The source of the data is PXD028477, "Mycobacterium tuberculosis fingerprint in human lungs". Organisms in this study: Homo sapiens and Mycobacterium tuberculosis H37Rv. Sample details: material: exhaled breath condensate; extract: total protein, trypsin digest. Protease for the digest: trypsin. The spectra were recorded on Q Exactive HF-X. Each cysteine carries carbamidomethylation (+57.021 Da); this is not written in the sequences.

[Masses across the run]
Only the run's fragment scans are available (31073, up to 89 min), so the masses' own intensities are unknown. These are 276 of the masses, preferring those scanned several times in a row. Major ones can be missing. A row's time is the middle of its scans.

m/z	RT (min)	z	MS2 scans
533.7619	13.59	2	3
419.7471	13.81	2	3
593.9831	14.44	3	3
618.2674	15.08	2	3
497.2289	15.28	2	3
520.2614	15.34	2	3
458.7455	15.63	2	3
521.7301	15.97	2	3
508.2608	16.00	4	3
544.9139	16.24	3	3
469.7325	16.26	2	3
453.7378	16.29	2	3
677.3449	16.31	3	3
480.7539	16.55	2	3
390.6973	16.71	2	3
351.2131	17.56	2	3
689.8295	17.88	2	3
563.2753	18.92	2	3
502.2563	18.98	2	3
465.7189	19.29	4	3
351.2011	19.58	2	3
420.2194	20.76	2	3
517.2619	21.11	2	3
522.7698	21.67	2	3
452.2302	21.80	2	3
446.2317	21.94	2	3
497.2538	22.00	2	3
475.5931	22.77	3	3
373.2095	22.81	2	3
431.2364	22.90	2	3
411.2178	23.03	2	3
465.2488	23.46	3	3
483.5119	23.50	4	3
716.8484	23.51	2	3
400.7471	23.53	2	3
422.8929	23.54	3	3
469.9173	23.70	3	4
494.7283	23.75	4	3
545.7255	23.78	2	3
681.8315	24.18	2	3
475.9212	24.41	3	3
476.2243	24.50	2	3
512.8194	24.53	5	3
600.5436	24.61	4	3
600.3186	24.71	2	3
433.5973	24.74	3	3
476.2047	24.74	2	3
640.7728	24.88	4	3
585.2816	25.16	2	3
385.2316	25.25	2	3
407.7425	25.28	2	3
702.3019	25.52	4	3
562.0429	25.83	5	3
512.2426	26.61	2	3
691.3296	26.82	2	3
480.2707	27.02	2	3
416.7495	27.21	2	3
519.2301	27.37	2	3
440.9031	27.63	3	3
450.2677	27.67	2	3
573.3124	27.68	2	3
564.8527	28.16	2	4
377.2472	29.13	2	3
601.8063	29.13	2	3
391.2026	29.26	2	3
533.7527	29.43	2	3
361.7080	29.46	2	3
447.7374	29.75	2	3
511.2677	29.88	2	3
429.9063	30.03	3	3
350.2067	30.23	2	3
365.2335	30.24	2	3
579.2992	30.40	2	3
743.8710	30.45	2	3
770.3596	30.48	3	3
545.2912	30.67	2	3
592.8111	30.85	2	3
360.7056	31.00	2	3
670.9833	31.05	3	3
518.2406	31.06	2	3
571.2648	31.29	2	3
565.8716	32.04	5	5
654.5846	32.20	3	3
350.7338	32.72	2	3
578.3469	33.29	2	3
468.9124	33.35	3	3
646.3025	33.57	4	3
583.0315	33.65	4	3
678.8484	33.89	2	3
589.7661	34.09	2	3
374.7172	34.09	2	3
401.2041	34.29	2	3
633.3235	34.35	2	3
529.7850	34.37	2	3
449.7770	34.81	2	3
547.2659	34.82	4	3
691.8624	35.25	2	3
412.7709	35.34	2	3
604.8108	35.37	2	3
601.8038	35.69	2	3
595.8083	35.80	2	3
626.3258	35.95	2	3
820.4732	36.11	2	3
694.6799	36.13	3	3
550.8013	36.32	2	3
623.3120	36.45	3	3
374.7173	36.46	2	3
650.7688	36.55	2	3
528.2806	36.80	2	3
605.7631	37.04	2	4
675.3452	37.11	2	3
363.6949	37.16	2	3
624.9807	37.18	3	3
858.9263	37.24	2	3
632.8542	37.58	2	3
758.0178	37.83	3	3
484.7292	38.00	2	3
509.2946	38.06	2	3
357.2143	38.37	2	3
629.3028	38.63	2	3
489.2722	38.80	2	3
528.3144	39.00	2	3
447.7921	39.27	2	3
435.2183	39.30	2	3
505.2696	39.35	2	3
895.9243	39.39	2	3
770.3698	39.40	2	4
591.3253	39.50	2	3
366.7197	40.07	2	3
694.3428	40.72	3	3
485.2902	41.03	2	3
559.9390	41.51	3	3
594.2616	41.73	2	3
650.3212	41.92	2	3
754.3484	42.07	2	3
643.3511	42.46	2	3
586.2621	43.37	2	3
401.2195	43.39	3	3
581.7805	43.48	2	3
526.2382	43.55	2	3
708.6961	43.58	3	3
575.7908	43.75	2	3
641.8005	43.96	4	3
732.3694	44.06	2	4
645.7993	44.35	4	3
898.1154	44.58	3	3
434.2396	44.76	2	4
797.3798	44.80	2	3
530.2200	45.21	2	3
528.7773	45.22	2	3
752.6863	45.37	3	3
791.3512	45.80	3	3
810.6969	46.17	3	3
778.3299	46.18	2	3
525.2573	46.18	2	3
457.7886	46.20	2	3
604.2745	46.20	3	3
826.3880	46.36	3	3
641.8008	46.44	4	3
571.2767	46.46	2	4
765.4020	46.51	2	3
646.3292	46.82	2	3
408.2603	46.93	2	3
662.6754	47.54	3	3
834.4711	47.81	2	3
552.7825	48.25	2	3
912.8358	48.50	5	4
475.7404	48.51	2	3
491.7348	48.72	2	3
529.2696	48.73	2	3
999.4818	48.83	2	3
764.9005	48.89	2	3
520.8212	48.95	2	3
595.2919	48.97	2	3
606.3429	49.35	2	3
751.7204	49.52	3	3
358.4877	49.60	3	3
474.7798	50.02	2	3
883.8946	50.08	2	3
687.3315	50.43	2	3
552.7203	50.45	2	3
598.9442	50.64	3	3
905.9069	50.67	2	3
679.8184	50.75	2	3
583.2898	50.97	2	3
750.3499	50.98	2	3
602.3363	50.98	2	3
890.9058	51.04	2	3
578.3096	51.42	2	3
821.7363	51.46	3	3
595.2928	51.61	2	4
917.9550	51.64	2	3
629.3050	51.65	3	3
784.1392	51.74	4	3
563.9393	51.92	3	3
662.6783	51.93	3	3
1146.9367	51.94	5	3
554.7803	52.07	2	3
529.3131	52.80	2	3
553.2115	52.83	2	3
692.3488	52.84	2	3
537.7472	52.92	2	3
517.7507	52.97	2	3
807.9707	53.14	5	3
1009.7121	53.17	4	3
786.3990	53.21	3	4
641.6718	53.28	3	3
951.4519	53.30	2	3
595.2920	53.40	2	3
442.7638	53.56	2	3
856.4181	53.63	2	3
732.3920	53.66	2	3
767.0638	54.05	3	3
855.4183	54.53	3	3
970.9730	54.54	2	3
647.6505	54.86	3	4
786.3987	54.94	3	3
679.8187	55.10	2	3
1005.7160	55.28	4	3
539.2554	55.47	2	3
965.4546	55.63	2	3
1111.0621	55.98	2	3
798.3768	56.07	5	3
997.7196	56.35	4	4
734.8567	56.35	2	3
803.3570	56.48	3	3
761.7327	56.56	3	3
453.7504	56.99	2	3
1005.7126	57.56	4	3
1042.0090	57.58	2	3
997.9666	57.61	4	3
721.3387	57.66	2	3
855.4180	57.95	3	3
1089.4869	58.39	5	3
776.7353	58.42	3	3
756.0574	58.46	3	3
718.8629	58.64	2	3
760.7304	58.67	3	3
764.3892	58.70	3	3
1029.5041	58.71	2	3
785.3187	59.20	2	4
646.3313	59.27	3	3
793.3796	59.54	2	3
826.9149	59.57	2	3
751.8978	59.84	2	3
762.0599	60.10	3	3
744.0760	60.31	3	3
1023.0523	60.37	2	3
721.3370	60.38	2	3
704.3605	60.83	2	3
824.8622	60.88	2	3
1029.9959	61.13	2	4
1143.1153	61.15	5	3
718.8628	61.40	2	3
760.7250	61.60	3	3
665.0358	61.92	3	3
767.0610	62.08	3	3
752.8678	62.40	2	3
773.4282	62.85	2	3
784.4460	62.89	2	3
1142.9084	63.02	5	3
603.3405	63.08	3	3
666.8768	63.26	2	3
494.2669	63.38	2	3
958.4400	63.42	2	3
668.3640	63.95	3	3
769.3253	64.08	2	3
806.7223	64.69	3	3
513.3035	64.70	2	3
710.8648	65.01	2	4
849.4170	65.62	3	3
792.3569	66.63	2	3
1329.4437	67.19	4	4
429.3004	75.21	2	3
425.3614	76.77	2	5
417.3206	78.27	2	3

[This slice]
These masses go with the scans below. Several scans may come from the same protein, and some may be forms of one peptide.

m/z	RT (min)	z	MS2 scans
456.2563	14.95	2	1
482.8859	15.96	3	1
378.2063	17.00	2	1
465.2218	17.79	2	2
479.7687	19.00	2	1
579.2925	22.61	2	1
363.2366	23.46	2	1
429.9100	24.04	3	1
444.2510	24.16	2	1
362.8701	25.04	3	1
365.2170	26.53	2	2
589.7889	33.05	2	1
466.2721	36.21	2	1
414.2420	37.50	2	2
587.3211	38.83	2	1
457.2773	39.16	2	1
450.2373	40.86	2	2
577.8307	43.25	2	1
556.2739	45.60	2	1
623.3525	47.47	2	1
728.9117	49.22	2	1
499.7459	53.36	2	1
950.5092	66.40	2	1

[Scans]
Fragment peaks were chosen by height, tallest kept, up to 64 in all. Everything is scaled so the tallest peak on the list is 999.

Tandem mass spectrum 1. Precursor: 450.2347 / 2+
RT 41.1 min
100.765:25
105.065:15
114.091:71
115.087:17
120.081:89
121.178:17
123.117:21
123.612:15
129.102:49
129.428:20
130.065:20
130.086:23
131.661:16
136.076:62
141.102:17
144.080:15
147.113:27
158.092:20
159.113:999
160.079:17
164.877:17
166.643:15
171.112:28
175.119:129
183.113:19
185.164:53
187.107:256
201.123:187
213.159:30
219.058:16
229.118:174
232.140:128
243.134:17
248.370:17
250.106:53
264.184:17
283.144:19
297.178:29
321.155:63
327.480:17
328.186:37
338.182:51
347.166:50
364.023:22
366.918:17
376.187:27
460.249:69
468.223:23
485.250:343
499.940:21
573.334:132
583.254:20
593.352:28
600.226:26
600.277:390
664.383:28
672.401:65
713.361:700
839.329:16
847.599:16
Leading candidate: SVIDFYR
Probability: 99%
Peak identities:
a2	159.113
y5	713.361
y4	600.277
y3	485.250
b2	187.107
y1	175.119
imm. F	120.081
y2-NH3	321.155
imm. Y	136.076
internal VI-CO	185.164
y2	338.182
internal VI	213.159
internal IDF	376.187
y3-NH3	468.223
y4-NH3	583.254
y1-NH3	158.092
Likely interfering peptide: DLVIIDGR, charge 2, m/z 450.76; its peaks: b2 229.118, y2 232.140, b3 328.186, y3 347.166, y4 460.249, y5 573.334, y6 672.401

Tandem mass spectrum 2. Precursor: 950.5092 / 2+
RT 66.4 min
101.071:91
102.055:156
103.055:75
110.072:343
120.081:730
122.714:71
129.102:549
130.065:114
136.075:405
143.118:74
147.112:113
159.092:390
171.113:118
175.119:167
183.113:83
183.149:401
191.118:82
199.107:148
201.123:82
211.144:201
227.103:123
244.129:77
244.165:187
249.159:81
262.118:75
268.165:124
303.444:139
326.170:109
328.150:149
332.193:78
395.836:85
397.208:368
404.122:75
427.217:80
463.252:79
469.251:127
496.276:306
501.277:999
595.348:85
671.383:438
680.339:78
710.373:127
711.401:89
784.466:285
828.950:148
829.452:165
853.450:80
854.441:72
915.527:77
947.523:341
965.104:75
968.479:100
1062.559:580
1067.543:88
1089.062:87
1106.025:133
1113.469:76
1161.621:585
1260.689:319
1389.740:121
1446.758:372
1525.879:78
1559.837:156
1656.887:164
Leading candidate: SGVPLGEVVDYLGIPASAR
Probability: 99%
Peak identities:
y5	501.277
y11	1161.621
y10	1062.559
y7	671.383
imm. Y	136.075
internal PL-CO	183.149
y14	1446.758
internal PLGE	397.208
y9	947.523
y12	1260.689
internal PLGEV	496.276
y8	784.466
internal PL	211.144
y1	175.119
y16(2+) iso1	829.452
y16	1656.887
y15	1559.837
imm. E	102.055
y16(2+)	828.950
internal PLG	268.165
y13	1389.740
internal LG	171.113
internal PLGEVV	595.348
b3	244.129
internal LG-CO	143.118

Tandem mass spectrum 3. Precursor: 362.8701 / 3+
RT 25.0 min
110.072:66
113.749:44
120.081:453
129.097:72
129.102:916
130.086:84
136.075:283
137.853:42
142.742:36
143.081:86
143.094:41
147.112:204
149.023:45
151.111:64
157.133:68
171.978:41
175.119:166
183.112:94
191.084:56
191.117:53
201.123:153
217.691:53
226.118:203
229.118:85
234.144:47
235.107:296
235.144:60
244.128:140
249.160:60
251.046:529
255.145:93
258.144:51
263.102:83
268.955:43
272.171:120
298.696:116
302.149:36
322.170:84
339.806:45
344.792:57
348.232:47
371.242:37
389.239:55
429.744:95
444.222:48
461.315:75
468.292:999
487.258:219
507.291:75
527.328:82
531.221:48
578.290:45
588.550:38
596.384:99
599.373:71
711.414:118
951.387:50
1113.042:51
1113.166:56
Leading candidate: LDFDKPVPR
Probability: 99%
Peak identities:
y4	468.292
imm. F	120.081
y8(2+)	487.258
y1	175.119
a2	201.123
y2	272.171
y6	711.414
y5(2+)	298.696
y5	596.384
y7(2+)	429.744
y2-NH3	255.145
b2	229.118
y3	371.242

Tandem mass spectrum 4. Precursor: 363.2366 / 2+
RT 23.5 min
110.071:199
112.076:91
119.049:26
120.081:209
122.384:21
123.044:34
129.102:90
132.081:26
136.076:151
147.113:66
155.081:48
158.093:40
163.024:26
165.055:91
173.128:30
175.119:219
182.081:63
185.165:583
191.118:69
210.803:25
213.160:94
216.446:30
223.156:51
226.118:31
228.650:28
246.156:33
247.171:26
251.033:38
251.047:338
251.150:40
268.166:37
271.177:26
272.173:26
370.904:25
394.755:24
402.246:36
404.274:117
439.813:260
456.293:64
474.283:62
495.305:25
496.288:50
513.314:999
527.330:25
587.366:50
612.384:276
Leading candidate: IVGPLAR
Probability: 70%
Alternatives: IVGPIAR [25%]
Peak identities under the best match:
y5	513.314
a2	185.165
y6	612.384
y1	175.119
b2	213.160
y4	456.293
y5-NH3	496.288
internal GP	155.081
y1-NH3	158.093
internal GPL	268.166
y2	246.156
y4(2+)	228.650

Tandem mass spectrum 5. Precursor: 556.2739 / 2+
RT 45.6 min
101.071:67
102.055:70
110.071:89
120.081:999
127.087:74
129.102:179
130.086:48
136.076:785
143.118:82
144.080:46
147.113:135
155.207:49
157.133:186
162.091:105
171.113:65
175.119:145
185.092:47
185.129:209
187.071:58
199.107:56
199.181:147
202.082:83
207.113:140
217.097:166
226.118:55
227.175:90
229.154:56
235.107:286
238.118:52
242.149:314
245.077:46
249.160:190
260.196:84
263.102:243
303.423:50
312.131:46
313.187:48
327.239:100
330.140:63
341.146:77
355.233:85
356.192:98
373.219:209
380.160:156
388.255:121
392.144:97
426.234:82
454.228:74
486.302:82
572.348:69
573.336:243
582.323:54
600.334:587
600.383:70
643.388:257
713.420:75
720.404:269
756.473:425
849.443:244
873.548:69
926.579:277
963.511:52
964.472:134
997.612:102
Leading candidate: FDEFSLPTR
Probability: 99%
Peak identities:
imm. F	120.081
a2	235.107
y6	720.404
y7	849.443
y5	573.336
b2	263.102
y3	373.219
y1	175.119
y8	964.472
y3-NH3	356.192
b3	392.144
y4	486.302
imm. E	102.055
Likely interfering peptide: IAGILAVQAVR, charge 2, m/z 555.85; its peaks: b2 185.129, b3 242.149, b4 355.233, y5 572.348, y6 643.388, y7 756.473, y9 926.579, y10 997.612

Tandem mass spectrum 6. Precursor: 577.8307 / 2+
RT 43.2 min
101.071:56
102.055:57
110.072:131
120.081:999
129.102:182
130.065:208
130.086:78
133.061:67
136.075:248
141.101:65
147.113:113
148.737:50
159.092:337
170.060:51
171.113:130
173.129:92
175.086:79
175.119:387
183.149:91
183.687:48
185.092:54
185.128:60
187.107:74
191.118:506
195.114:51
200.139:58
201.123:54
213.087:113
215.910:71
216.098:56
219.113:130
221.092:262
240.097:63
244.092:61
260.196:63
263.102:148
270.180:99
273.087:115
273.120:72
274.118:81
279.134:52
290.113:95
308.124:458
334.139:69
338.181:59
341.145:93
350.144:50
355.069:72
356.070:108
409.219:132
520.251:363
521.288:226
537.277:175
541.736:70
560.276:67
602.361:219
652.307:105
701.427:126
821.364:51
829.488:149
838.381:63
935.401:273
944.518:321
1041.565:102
Leading candidate: LPDQVSNLIR
Probability: 95%
Peak identities:
y1	175.119
y8	944.518
y9(2+)	521.288
y5	602.361
y7	829.488
y6	701.427
y9	1041.565
a2	183.149
imm. Q	101.071

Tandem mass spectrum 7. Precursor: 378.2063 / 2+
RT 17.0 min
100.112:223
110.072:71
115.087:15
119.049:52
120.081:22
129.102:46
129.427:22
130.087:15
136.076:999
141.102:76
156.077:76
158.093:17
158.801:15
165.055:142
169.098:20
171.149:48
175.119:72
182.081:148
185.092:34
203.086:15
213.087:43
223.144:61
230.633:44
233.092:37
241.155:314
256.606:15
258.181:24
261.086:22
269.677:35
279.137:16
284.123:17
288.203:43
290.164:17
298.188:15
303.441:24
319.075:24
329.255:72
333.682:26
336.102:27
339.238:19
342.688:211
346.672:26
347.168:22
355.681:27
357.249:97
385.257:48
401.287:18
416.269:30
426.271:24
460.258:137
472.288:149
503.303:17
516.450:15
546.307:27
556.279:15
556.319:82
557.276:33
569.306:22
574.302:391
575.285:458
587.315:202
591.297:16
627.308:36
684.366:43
Leading candidate: APDSPLR
Probability: 99%
Peak identities:
y6(2+)	342.688
y5	587.315
y4	472.288
a2	141.102
y1	175.119
y3	385.257
y2	288.203
y6	684.366
y6-H2O(2+)	333.682
y5-H2O	569.306
b2	169.098
y1-NH3	158.093
b3	284.123

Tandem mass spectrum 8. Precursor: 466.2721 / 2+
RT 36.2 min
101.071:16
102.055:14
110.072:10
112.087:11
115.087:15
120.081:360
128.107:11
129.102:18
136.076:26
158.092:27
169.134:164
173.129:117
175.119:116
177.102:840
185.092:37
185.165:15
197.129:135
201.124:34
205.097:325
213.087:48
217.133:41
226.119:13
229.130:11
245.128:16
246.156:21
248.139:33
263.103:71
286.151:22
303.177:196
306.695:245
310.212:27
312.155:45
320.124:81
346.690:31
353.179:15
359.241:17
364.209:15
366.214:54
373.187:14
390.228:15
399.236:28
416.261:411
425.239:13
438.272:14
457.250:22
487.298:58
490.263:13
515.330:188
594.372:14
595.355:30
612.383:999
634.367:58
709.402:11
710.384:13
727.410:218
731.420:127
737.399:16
Leading candidate: TVPFQIAR
Probability: 95%
Peak identities:
imm. F	120.081
y6	731.420
a2	173.129
y1	175.119
y4	487.298
y5	634.367
y6(2+)	366.214
b2	201.124
y1-NH3	158.092
y2	246.156
y3	359.241
imm. Q	101.071
imm. R-NH3	112.087
y2-NH3	229.130

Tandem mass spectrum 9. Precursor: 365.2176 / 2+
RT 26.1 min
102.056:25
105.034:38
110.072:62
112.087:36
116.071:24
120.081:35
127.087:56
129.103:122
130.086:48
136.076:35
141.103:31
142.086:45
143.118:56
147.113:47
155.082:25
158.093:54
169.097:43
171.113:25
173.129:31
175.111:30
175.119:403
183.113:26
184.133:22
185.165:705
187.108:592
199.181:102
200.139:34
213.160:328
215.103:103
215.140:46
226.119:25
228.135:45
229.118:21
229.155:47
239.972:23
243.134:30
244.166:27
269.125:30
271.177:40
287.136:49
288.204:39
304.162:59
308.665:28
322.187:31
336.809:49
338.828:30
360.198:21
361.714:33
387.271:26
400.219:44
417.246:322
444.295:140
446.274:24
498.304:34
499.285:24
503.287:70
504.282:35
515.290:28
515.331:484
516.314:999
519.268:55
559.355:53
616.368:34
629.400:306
Leading candidate: DVAGVLR
Probability: 85%
Peak identities:
a2	187.108
y5	515.331
y1	175.119
y4	444.295
b2	215.103
y1-NH3	158.093
internal VAG	228.135
y2-NH3	271.177
y2	288.204
imm. R-NH3	112.087
y5-NH3	498.304
y3	387.271

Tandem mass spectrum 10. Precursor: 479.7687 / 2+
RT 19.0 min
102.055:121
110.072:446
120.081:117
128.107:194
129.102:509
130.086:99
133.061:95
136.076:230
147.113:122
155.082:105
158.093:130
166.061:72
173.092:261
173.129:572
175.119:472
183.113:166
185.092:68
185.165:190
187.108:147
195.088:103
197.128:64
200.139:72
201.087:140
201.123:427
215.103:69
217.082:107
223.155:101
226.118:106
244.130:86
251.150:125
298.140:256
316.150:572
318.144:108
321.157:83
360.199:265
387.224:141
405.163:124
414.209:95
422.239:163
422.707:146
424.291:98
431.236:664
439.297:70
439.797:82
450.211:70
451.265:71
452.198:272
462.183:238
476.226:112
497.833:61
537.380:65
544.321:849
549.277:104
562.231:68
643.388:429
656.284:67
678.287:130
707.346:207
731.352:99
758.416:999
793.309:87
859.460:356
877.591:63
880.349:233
Leading candidate: VTDVIAGQR
Probability: 99%
Peak identities:
y7	758.416
y5	544.321
y4	431.236
a2	173.129
b3	316.150
y1	175.119
y6	643.388
b2	201.123
y8	859.460
y3	360.199
b3-H2O	298.140
b2-H2O	183.113
internal DV-CO	187.108
y1-NH3	158.093
internal TD	217.082
y4-NH3	414.209
internal DV	215.103
Likely interfering peptide: AEIDKSDSDWDR, charge 3, m/z 479.55; its peaks: b2 201.087, y3 476.226, y5 678.287, y6 793.309, y7 880.349

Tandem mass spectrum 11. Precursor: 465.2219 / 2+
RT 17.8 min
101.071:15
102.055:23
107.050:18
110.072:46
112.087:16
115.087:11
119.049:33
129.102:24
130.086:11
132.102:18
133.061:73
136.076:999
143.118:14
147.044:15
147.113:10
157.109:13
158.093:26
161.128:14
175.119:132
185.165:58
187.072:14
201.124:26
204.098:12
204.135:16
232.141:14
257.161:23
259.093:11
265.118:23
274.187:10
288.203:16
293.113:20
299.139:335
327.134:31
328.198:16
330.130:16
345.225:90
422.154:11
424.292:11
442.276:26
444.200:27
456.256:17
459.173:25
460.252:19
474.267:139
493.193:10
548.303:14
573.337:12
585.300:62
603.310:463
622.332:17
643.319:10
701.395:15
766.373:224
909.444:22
Leading candidate: YYEEAVR
Probability: 99%
Peak identities:
imm. Y	136.076
y5	603.310
a2	299.139
y6	766.373
y4	474.267
y1	175.119
y3	345.225
y5-H2O	585.300
b2	327.134
y1-NH3	158.093
imm. E	102.055
y2-NH3	257.161
internal YE-CO	265.118
internal YE	293.113
y4-H2O	456.256
y3-NH3	328.198
internal EEA	330.130
imm. R-NH3	112.087
y1-H2O	157.109
internal EE	259.093
internal YEE	422.154
y2	274.187
internal YEEA	493.193

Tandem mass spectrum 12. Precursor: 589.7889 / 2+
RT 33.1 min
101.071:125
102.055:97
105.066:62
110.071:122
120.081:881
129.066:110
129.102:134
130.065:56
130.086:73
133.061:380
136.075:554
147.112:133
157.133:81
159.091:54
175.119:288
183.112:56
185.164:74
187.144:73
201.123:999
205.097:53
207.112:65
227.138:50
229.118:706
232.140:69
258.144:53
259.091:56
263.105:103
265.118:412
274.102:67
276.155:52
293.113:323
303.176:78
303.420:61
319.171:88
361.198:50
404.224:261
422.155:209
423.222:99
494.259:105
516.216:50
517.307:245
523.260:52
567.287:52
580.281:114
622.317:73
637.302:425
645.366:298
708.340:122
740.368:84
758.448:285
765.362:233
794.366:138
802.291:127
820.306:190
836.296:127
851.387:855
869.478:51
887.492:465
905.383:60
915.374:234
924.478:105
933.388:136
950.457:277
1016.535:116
Leading candidate: DLVGGDQAFEK
Probability: 99%
Peak identities:
a2	201.123
imm. F	120.081
y8	851.387
b2	229.118
y9	950.457
y7	794.366
y1-H2O	129.102
y1	147.112
imm. Q	101.071
y4	494.259
y3	423.222
imm. E	102.055
y1-NH3	130.086
y5	622.317
y2-H2O	258.144
y2	276.155

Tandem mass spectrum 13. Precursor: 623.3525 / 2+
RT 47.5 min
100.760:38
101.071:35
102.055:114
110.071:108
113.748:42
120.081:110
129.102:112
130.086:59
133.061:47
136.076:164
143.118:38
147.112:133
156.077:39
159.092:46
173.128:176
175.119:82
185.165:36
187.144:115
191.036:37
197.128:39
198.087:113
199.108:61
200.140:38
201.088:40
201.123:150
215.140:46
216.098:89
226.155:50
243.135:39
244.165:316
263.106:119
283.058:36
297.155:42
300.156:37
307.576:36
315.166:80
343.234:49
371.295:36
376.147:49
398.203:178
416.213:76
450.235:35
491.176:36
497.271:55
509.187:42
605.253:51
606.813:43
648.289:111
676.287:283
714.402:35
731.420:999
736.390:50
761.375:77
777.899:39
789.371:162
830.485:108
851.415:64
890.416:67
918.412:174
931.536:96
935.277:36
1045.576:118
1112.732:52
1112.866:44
Leading candidate: SLNTVPFQIAR
Probability: 99%
Peak identities:
y6	731.420
b4-H2O	398.203
a2	173.128
b2	201.123
y9	1045.576
imm. F	120.081
y7	830.485
y8	931.536
y1	175.119
b3	315.166
b4	416.213
b5-H2O	497.271
b3-H2O	297.155
imm. Q	101.071

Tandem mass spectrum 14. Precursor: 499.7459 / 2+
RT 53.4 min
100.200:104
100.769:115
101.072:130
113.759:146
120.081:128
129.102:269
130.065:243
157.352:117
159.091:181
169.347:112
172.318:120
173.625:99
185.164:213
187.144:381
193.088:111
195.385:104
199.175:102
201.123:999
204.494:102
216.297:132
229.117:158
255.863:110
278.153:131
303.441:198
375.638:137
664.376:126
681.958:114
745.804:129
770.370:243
Leading candidate: not identified

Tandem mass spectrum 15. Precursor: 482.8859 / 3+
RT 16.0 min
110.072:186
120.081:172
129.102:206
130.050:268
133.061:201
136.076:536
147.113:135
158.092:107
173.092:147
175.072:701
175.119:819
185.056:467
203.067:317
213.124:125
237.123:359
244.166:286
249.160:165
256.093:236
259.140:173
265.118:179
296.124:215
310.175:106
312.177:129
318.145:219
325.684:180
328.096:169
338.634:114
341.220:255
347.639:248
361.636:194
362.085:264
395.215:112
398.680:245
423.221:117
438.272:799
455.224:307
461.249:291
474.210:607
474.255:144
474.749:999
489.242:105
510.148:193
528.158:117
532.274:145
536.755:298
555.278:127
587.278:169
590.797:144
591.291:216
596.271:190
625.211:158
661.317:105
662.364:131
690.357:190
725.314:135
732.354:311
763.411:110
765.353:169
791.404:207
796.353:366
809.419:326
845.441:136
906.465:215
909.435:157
Leading candidate: DSATYLAEHM[Oxidation]HR
Probability: 99%
Peak identities:
y1	175.119
a2	175.072
imm. Y	136.076
b2-H2O	185.056
y6	796.353
b2	203.067
y6-CH4SO	732.354
y7(2+)	455.224
y8(2+)	536.755
y6(2+)	398.680
b3-H2O	256.093
y4	596.271
imm. H	110.072
y9(2+)	587.278
y7	909.435
y4-CH4SO	532.274
y7-CH4SO	845.441
y5	725.314
y2	312.177
y9-CH4SO(2+)	555.278
y7-CH4SO(2+)	423.221
y3-CH4SO	395.215
y1-NH3	158.092
y5-CH4SO	661.317

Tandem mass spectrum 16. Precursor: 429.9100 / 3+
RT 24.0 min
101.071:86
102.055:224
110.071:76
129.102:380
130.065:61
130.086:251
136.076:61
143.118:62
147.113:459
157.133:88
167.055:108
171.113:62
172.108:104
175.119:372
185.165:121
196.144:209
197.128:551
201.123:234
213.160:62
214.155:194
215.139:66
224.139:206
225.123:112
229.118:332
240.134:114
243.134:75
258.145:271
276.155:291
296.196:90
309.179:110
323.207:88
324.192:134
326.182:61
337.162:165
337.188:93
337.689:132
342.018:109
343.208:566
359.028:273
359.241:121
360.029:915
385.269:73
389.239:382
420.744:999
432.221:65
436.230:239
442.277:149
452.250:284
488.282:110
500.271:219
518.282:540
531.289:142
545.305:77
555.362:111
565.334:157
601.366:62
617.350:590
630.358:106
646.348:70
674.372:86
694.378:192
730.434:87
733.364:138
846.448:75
Leading candidate: AQHVPAELVPAR
Probability: 99%
Peak identities:
y3	343.208
y1	175.119
b4	436.230
imm. E	102.055
b3	337.162
y4	442.277
b7	733.364
y5	555.362
y3(2+)	172.108
imm. Q	101.071
imm. H	110.071
b8	846.448
y3-NH3	326.182

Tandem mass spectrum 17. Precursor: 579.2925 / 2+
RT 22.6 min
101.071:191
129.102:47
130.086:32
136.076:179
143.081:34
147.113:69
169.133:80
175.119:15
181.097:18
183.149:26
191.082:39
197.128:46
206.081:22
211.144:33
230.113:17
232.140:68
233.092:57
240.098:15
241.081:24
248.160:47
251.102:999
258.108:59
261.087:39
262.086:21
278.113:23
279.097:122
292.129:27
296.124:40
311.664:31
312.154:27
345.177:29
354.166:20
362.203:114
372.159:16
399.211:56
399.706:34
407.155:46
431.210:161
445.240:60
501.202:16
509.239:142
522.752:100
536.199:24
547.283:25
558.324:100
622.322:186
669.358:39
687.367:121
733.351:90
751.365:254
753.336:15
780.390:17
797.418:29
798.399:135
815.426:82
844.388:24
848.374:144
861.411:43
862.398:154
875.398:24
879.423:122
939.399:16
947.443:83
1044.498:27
Leading candidate: IPVDGEVTDGR
Probability: 90%
Peak identities:
y8	848.374
y10(2+)	522.752
y7	733.351
y9	947.443
y2	232.140
b2	211.144
y10	1044.498
a2	183.149
y5	547.283
y1	175.119
Likely interfering peptide: DYQELM[Oxidation]NTK, charge 2, m/z 579.26; its peaks: y1 147.113, y2 248.160, b2 279.097, y3 362.203, b3 407.155, y4 509.239, b4 536.199, y5 622.322, y6 751.365, y7 879.423

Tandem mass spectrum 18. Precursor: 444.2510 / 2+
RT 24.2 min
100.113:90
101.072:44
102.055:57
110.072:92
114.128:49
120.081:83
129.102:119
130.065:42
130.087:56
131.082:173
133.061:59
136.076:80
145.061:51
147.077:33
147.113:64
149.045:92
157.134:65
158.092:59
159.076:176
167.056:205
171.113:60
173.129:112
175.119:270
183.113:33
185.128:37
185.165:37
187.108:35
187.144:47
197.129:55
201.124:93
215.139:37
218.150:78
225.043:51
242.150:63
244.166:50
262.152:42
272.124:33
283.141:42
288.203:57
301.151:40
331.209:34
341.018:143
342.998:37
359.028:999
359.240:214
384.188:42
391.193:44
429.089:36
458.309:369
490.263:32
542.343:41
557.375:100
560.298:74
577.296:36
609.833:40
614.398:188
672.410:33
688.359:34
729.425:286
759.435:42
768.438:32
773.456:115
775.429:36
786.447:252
Leading candidate: TGN[Deamidated]GVVALR
Probability: 99%
Peak identities:
y4	458.309
y7	729.425
y1	175.119
y8	786.447
y3	359.240
y6	614.398
b2	159.076
a2	131.082
y5	557.375
y1-NH3	158.092
y2	288.203
internal N[Deamidated]GV	272.124

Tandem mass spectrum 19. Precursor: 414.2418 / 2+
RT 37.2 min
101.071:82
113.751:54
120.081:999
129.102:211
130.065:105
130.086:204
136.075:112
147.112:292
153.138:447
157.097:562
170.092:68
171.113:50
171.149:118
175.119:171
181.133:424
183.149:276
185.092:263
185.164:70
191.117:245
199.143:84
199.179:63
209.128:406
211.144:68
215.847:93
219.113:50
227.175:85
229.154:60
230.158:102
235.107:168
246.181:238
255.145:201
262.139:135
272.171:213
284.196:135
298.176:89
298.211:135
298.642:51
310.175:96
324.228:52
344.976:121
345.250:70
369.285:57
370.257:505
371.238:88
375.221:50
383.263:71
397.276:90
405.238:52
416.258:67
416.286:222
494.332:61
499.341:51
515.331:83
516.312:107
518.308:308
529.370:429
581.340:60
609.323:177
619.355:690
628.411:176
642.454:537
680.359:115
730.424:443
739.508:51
Leading candidate: no peptide assigned

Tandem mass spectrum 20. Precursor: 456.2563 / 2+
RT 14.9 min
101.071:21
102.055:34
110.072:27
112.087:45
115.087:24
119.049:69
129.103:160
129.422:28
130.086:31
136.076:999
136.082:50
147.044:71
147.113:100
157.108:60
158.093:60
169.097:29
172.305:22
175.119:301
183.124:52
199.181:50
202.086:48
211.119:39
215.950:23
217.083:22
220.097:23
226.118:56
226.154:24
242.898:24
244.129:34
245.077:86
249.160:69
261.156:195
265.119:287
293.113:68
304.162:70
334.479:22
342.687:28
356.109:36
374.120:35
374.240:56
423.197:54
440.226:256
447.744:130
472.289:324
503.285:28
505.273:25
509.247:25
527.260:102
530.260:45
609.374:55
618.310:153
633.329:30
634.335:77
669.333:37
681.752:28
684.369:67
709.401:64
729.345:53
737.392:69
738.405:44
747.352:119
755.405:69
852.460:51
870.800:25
Compared with scan 7, the neutral mass is about 156.10 Da heavier. Shared peaks include that scan's y1, y4, y6 and y6(2+). Moved by the same mass: that scan's b3 to 440.226 (b4 here).
Leading candidate: RAPDSPLR
Probability: 99%
Peak identities:
y4	472.289
y1	175.119
b4	440.226
parent-NH3(2+)	447.744
b5	527.260
b7	737.392
y7	755.405
y6	684.369
a7	709.401
y1-H2O	157.108
y1-NH3	158.093
b4-NH3	423.197
imm. R-NH3	112.087
b2-NH3	211.119
y6(2+)	342.687
b5-H2O	509.247
Likely interfering peptide: YEDEINK, charge 2, m/z 455.71; its peaks: y1 147.113, y2 261.156, b2 293.113, y3 374.240, y4 503.285, y5 618.310, y6 747.352

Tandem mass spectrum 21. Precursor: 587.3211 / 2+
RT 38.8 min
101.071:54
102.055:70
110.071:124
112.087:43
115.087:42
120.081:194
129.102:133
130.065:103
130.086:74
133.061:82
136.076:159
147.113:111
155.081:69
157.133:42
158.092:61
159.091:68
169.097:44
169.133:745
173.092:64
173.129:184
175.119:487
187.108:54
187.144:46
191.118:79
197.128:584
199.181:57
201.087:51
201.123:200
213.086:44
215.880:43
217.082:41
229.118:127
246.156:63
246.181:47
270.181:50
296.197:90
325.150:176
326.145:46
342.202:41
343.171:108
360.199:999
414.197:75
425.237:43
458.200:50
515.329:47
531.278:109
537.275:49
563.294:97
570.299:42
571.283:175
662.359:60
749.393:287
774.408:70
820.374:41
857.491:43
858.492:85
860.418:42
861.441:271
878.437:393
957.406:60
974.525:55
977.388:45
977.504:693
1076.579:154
Leading candidate: PVVESVFSGPR
Probability: 90%
Peak identities:
a2	169.133
y9	977.504
b2	197.128
y1	175.119
y8	878.437
y7	749.393
internal VE-CO	201.123
imm. F	120.081
y10	1076.579
internal VE	229.118
y5	563.294
b3	296.197
imm. E	102.055
internal GP	155.081
y1-NH3	158.092
y6	662.359
internal SV	187.108
internal SV-H2O	169.097
b4	425.237
imm. R-NH3	112.087
y8-H2O	860.418
internal ES	217.082

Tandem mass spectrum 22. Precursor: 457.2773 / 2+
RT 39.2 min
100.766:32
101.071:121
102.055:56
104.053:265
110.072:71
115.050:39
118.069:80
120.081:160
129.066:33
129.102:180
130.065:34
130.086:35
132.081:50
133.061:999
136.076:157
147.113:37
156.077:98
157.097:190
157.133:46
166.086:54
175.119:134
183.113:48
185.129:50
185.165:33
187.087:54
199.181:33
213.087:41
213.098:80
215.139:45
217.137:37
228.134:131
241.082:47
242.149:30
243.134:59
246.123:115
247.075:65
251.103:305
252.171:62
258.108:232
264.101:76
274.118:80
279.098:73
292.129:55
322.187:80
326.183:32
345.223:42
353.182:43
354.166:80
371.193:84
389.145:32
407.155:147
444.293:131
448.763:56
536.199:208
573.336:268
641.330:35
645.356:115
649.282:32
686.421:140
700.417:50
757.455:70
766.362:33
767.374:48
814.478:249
Leading candidate: VGALEVLGR
Probability: 99%
Peak identities:
y5	573.336
y8	814.478
b2	157.097
a2	129.102
y6	686.421
y1	175.119
y4	444.293
b3	228.134
internal GALE	371.193
y7	757.455
parent-NH3(2+)	448.763
imm. E	102.055
y3	345.223
internal GAL	242.149

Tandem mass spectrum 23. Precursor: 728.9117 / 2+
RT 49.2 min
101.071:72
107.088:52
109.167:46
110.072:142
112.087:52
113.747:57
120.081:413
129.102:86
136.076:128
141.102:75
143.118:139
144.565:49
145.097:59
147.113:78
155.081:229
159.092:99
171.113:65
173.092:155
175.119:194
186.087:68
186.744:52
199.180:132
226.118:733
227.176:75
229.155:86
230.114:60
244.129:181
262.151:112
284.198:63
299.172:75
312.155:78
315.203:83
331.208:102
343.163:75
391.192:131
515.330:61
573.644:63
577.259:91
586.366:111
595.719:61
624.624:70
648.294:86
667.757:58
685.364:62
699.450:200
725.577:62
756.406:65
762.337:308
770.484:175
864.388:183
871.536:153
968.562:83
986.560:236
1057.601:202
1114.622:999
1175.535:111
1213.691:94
Leading candidate: ATAVGADTALAQIVR
Probability: 99%
Peak identities:
y11	1114.622
b3-H2O	226.118
y9	986.560
b2-H2O	155.081
y10	1057.601
y6	699.450
y1	175.119
b3	244.129
y7	770.484
b2	173.092
y8	871.536
internal AV-CO	143.118
y5	586.366
y12	1213.691
internal AVGA	299.172
internal VGAD	343.163
imm. Q	101.071
internal AV	171.113
y4	515.330
a2	145.097
imm. R-NH3	112.087

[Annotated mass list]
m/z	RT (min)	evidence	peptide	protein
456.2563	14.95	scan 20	RAPDSPLR	mak
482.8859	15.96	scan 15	DSATYLAEHM[Oxidation]HR	Possible oxidoreductase (O50397)
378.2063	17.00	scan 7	APDSPLR	mak
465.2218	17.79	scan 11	YYEEAVR	rpsD
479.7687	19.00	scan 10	VTDVIAGQR	ctpV
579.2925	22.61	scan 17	IPVDGEVTDGR	ctpV
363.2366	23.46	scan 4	IVGPLAR (I or L uncertain)	Rv3661
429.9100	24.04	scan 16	AQHVPAELVPAR	ctpV
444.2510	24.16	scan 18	TGN[Deamidated]GVVALR	espG3
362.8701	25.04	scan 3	LDFDKPVPR	Possible oxidoreductase (O50397)
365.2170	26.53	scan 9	DVAGVLR	mak
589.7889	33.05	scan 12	DLVGGDQAFEK	rpsD
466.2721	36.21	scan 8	TVPFQIAR	rpsD
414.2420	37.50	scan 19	unassigned	-
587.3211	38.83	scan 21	PVVESVFSGPR	espG3
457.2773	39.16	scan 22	VGALEVLGR	csm6
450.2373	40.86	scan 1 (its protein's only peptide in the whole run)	SVIDFYR	Conserved protein (I6XA34) (rests on one peptide)
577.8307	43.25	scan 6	LPDQVSNLIR	csm6
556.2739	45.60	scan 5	FDEFSLPTR	espG3
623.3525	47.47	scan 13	SLNTVPFQIAR	rpsD
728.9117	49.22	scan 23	ATAVGADTALAQIVR	ctpV
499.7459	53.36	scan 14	unassigned	-
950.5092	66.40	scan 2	SGVPLGEVVDYLGIPASAR	espG3

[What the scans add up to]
- Scans 2, 5, 18 and 21: 4 peptides of ESX-3 secretion-associated protein EspG3 (espG3, P9WJC7, Mycobacterium tuberculosis). These scans cover residues 118-126, 160-168 and 179-208 of its 295 residues.
- Scans 3 and 15: 2 peptides of Possible oxidoreductase (Rv3368c, O50397, Mycobacterium tuberculosis). These scans cover residues 21-29 and 99-110 of its 214 residues.
- Scans 6 and 22: 2 peptides of CRISPR system endoribonuclease Csm6 (csm6, P71635, Mycobacterium tuberculosis). These scans cover residues 208-217 and 343-351 of its 415 residues.
- Scans 7, 9 and 20: 3 peptides of Maltokinase (mak, O07177, Mycobacterium tuberculosis). These scans cover residues 352-366 of its 455 residues.
- Scans 8, 11, 12 and 13: 4 peptides of Small ribosomal subunit protein uS4 (rpsD, P9WH35, Mycobacterium tuberculosis). These scans cover residues 18-28, 70-76 and 144-154 of its 201 residues.
- Scans 10, 16, 17 and 23: 4 peptides of Probable copper-exporting P-type ATPase V (ctpV, P9WPS3, Mycobacterium tuberculosis). These scans cover residues 61-72, 294-304, 342-356 and 472-480 of its 770 residues.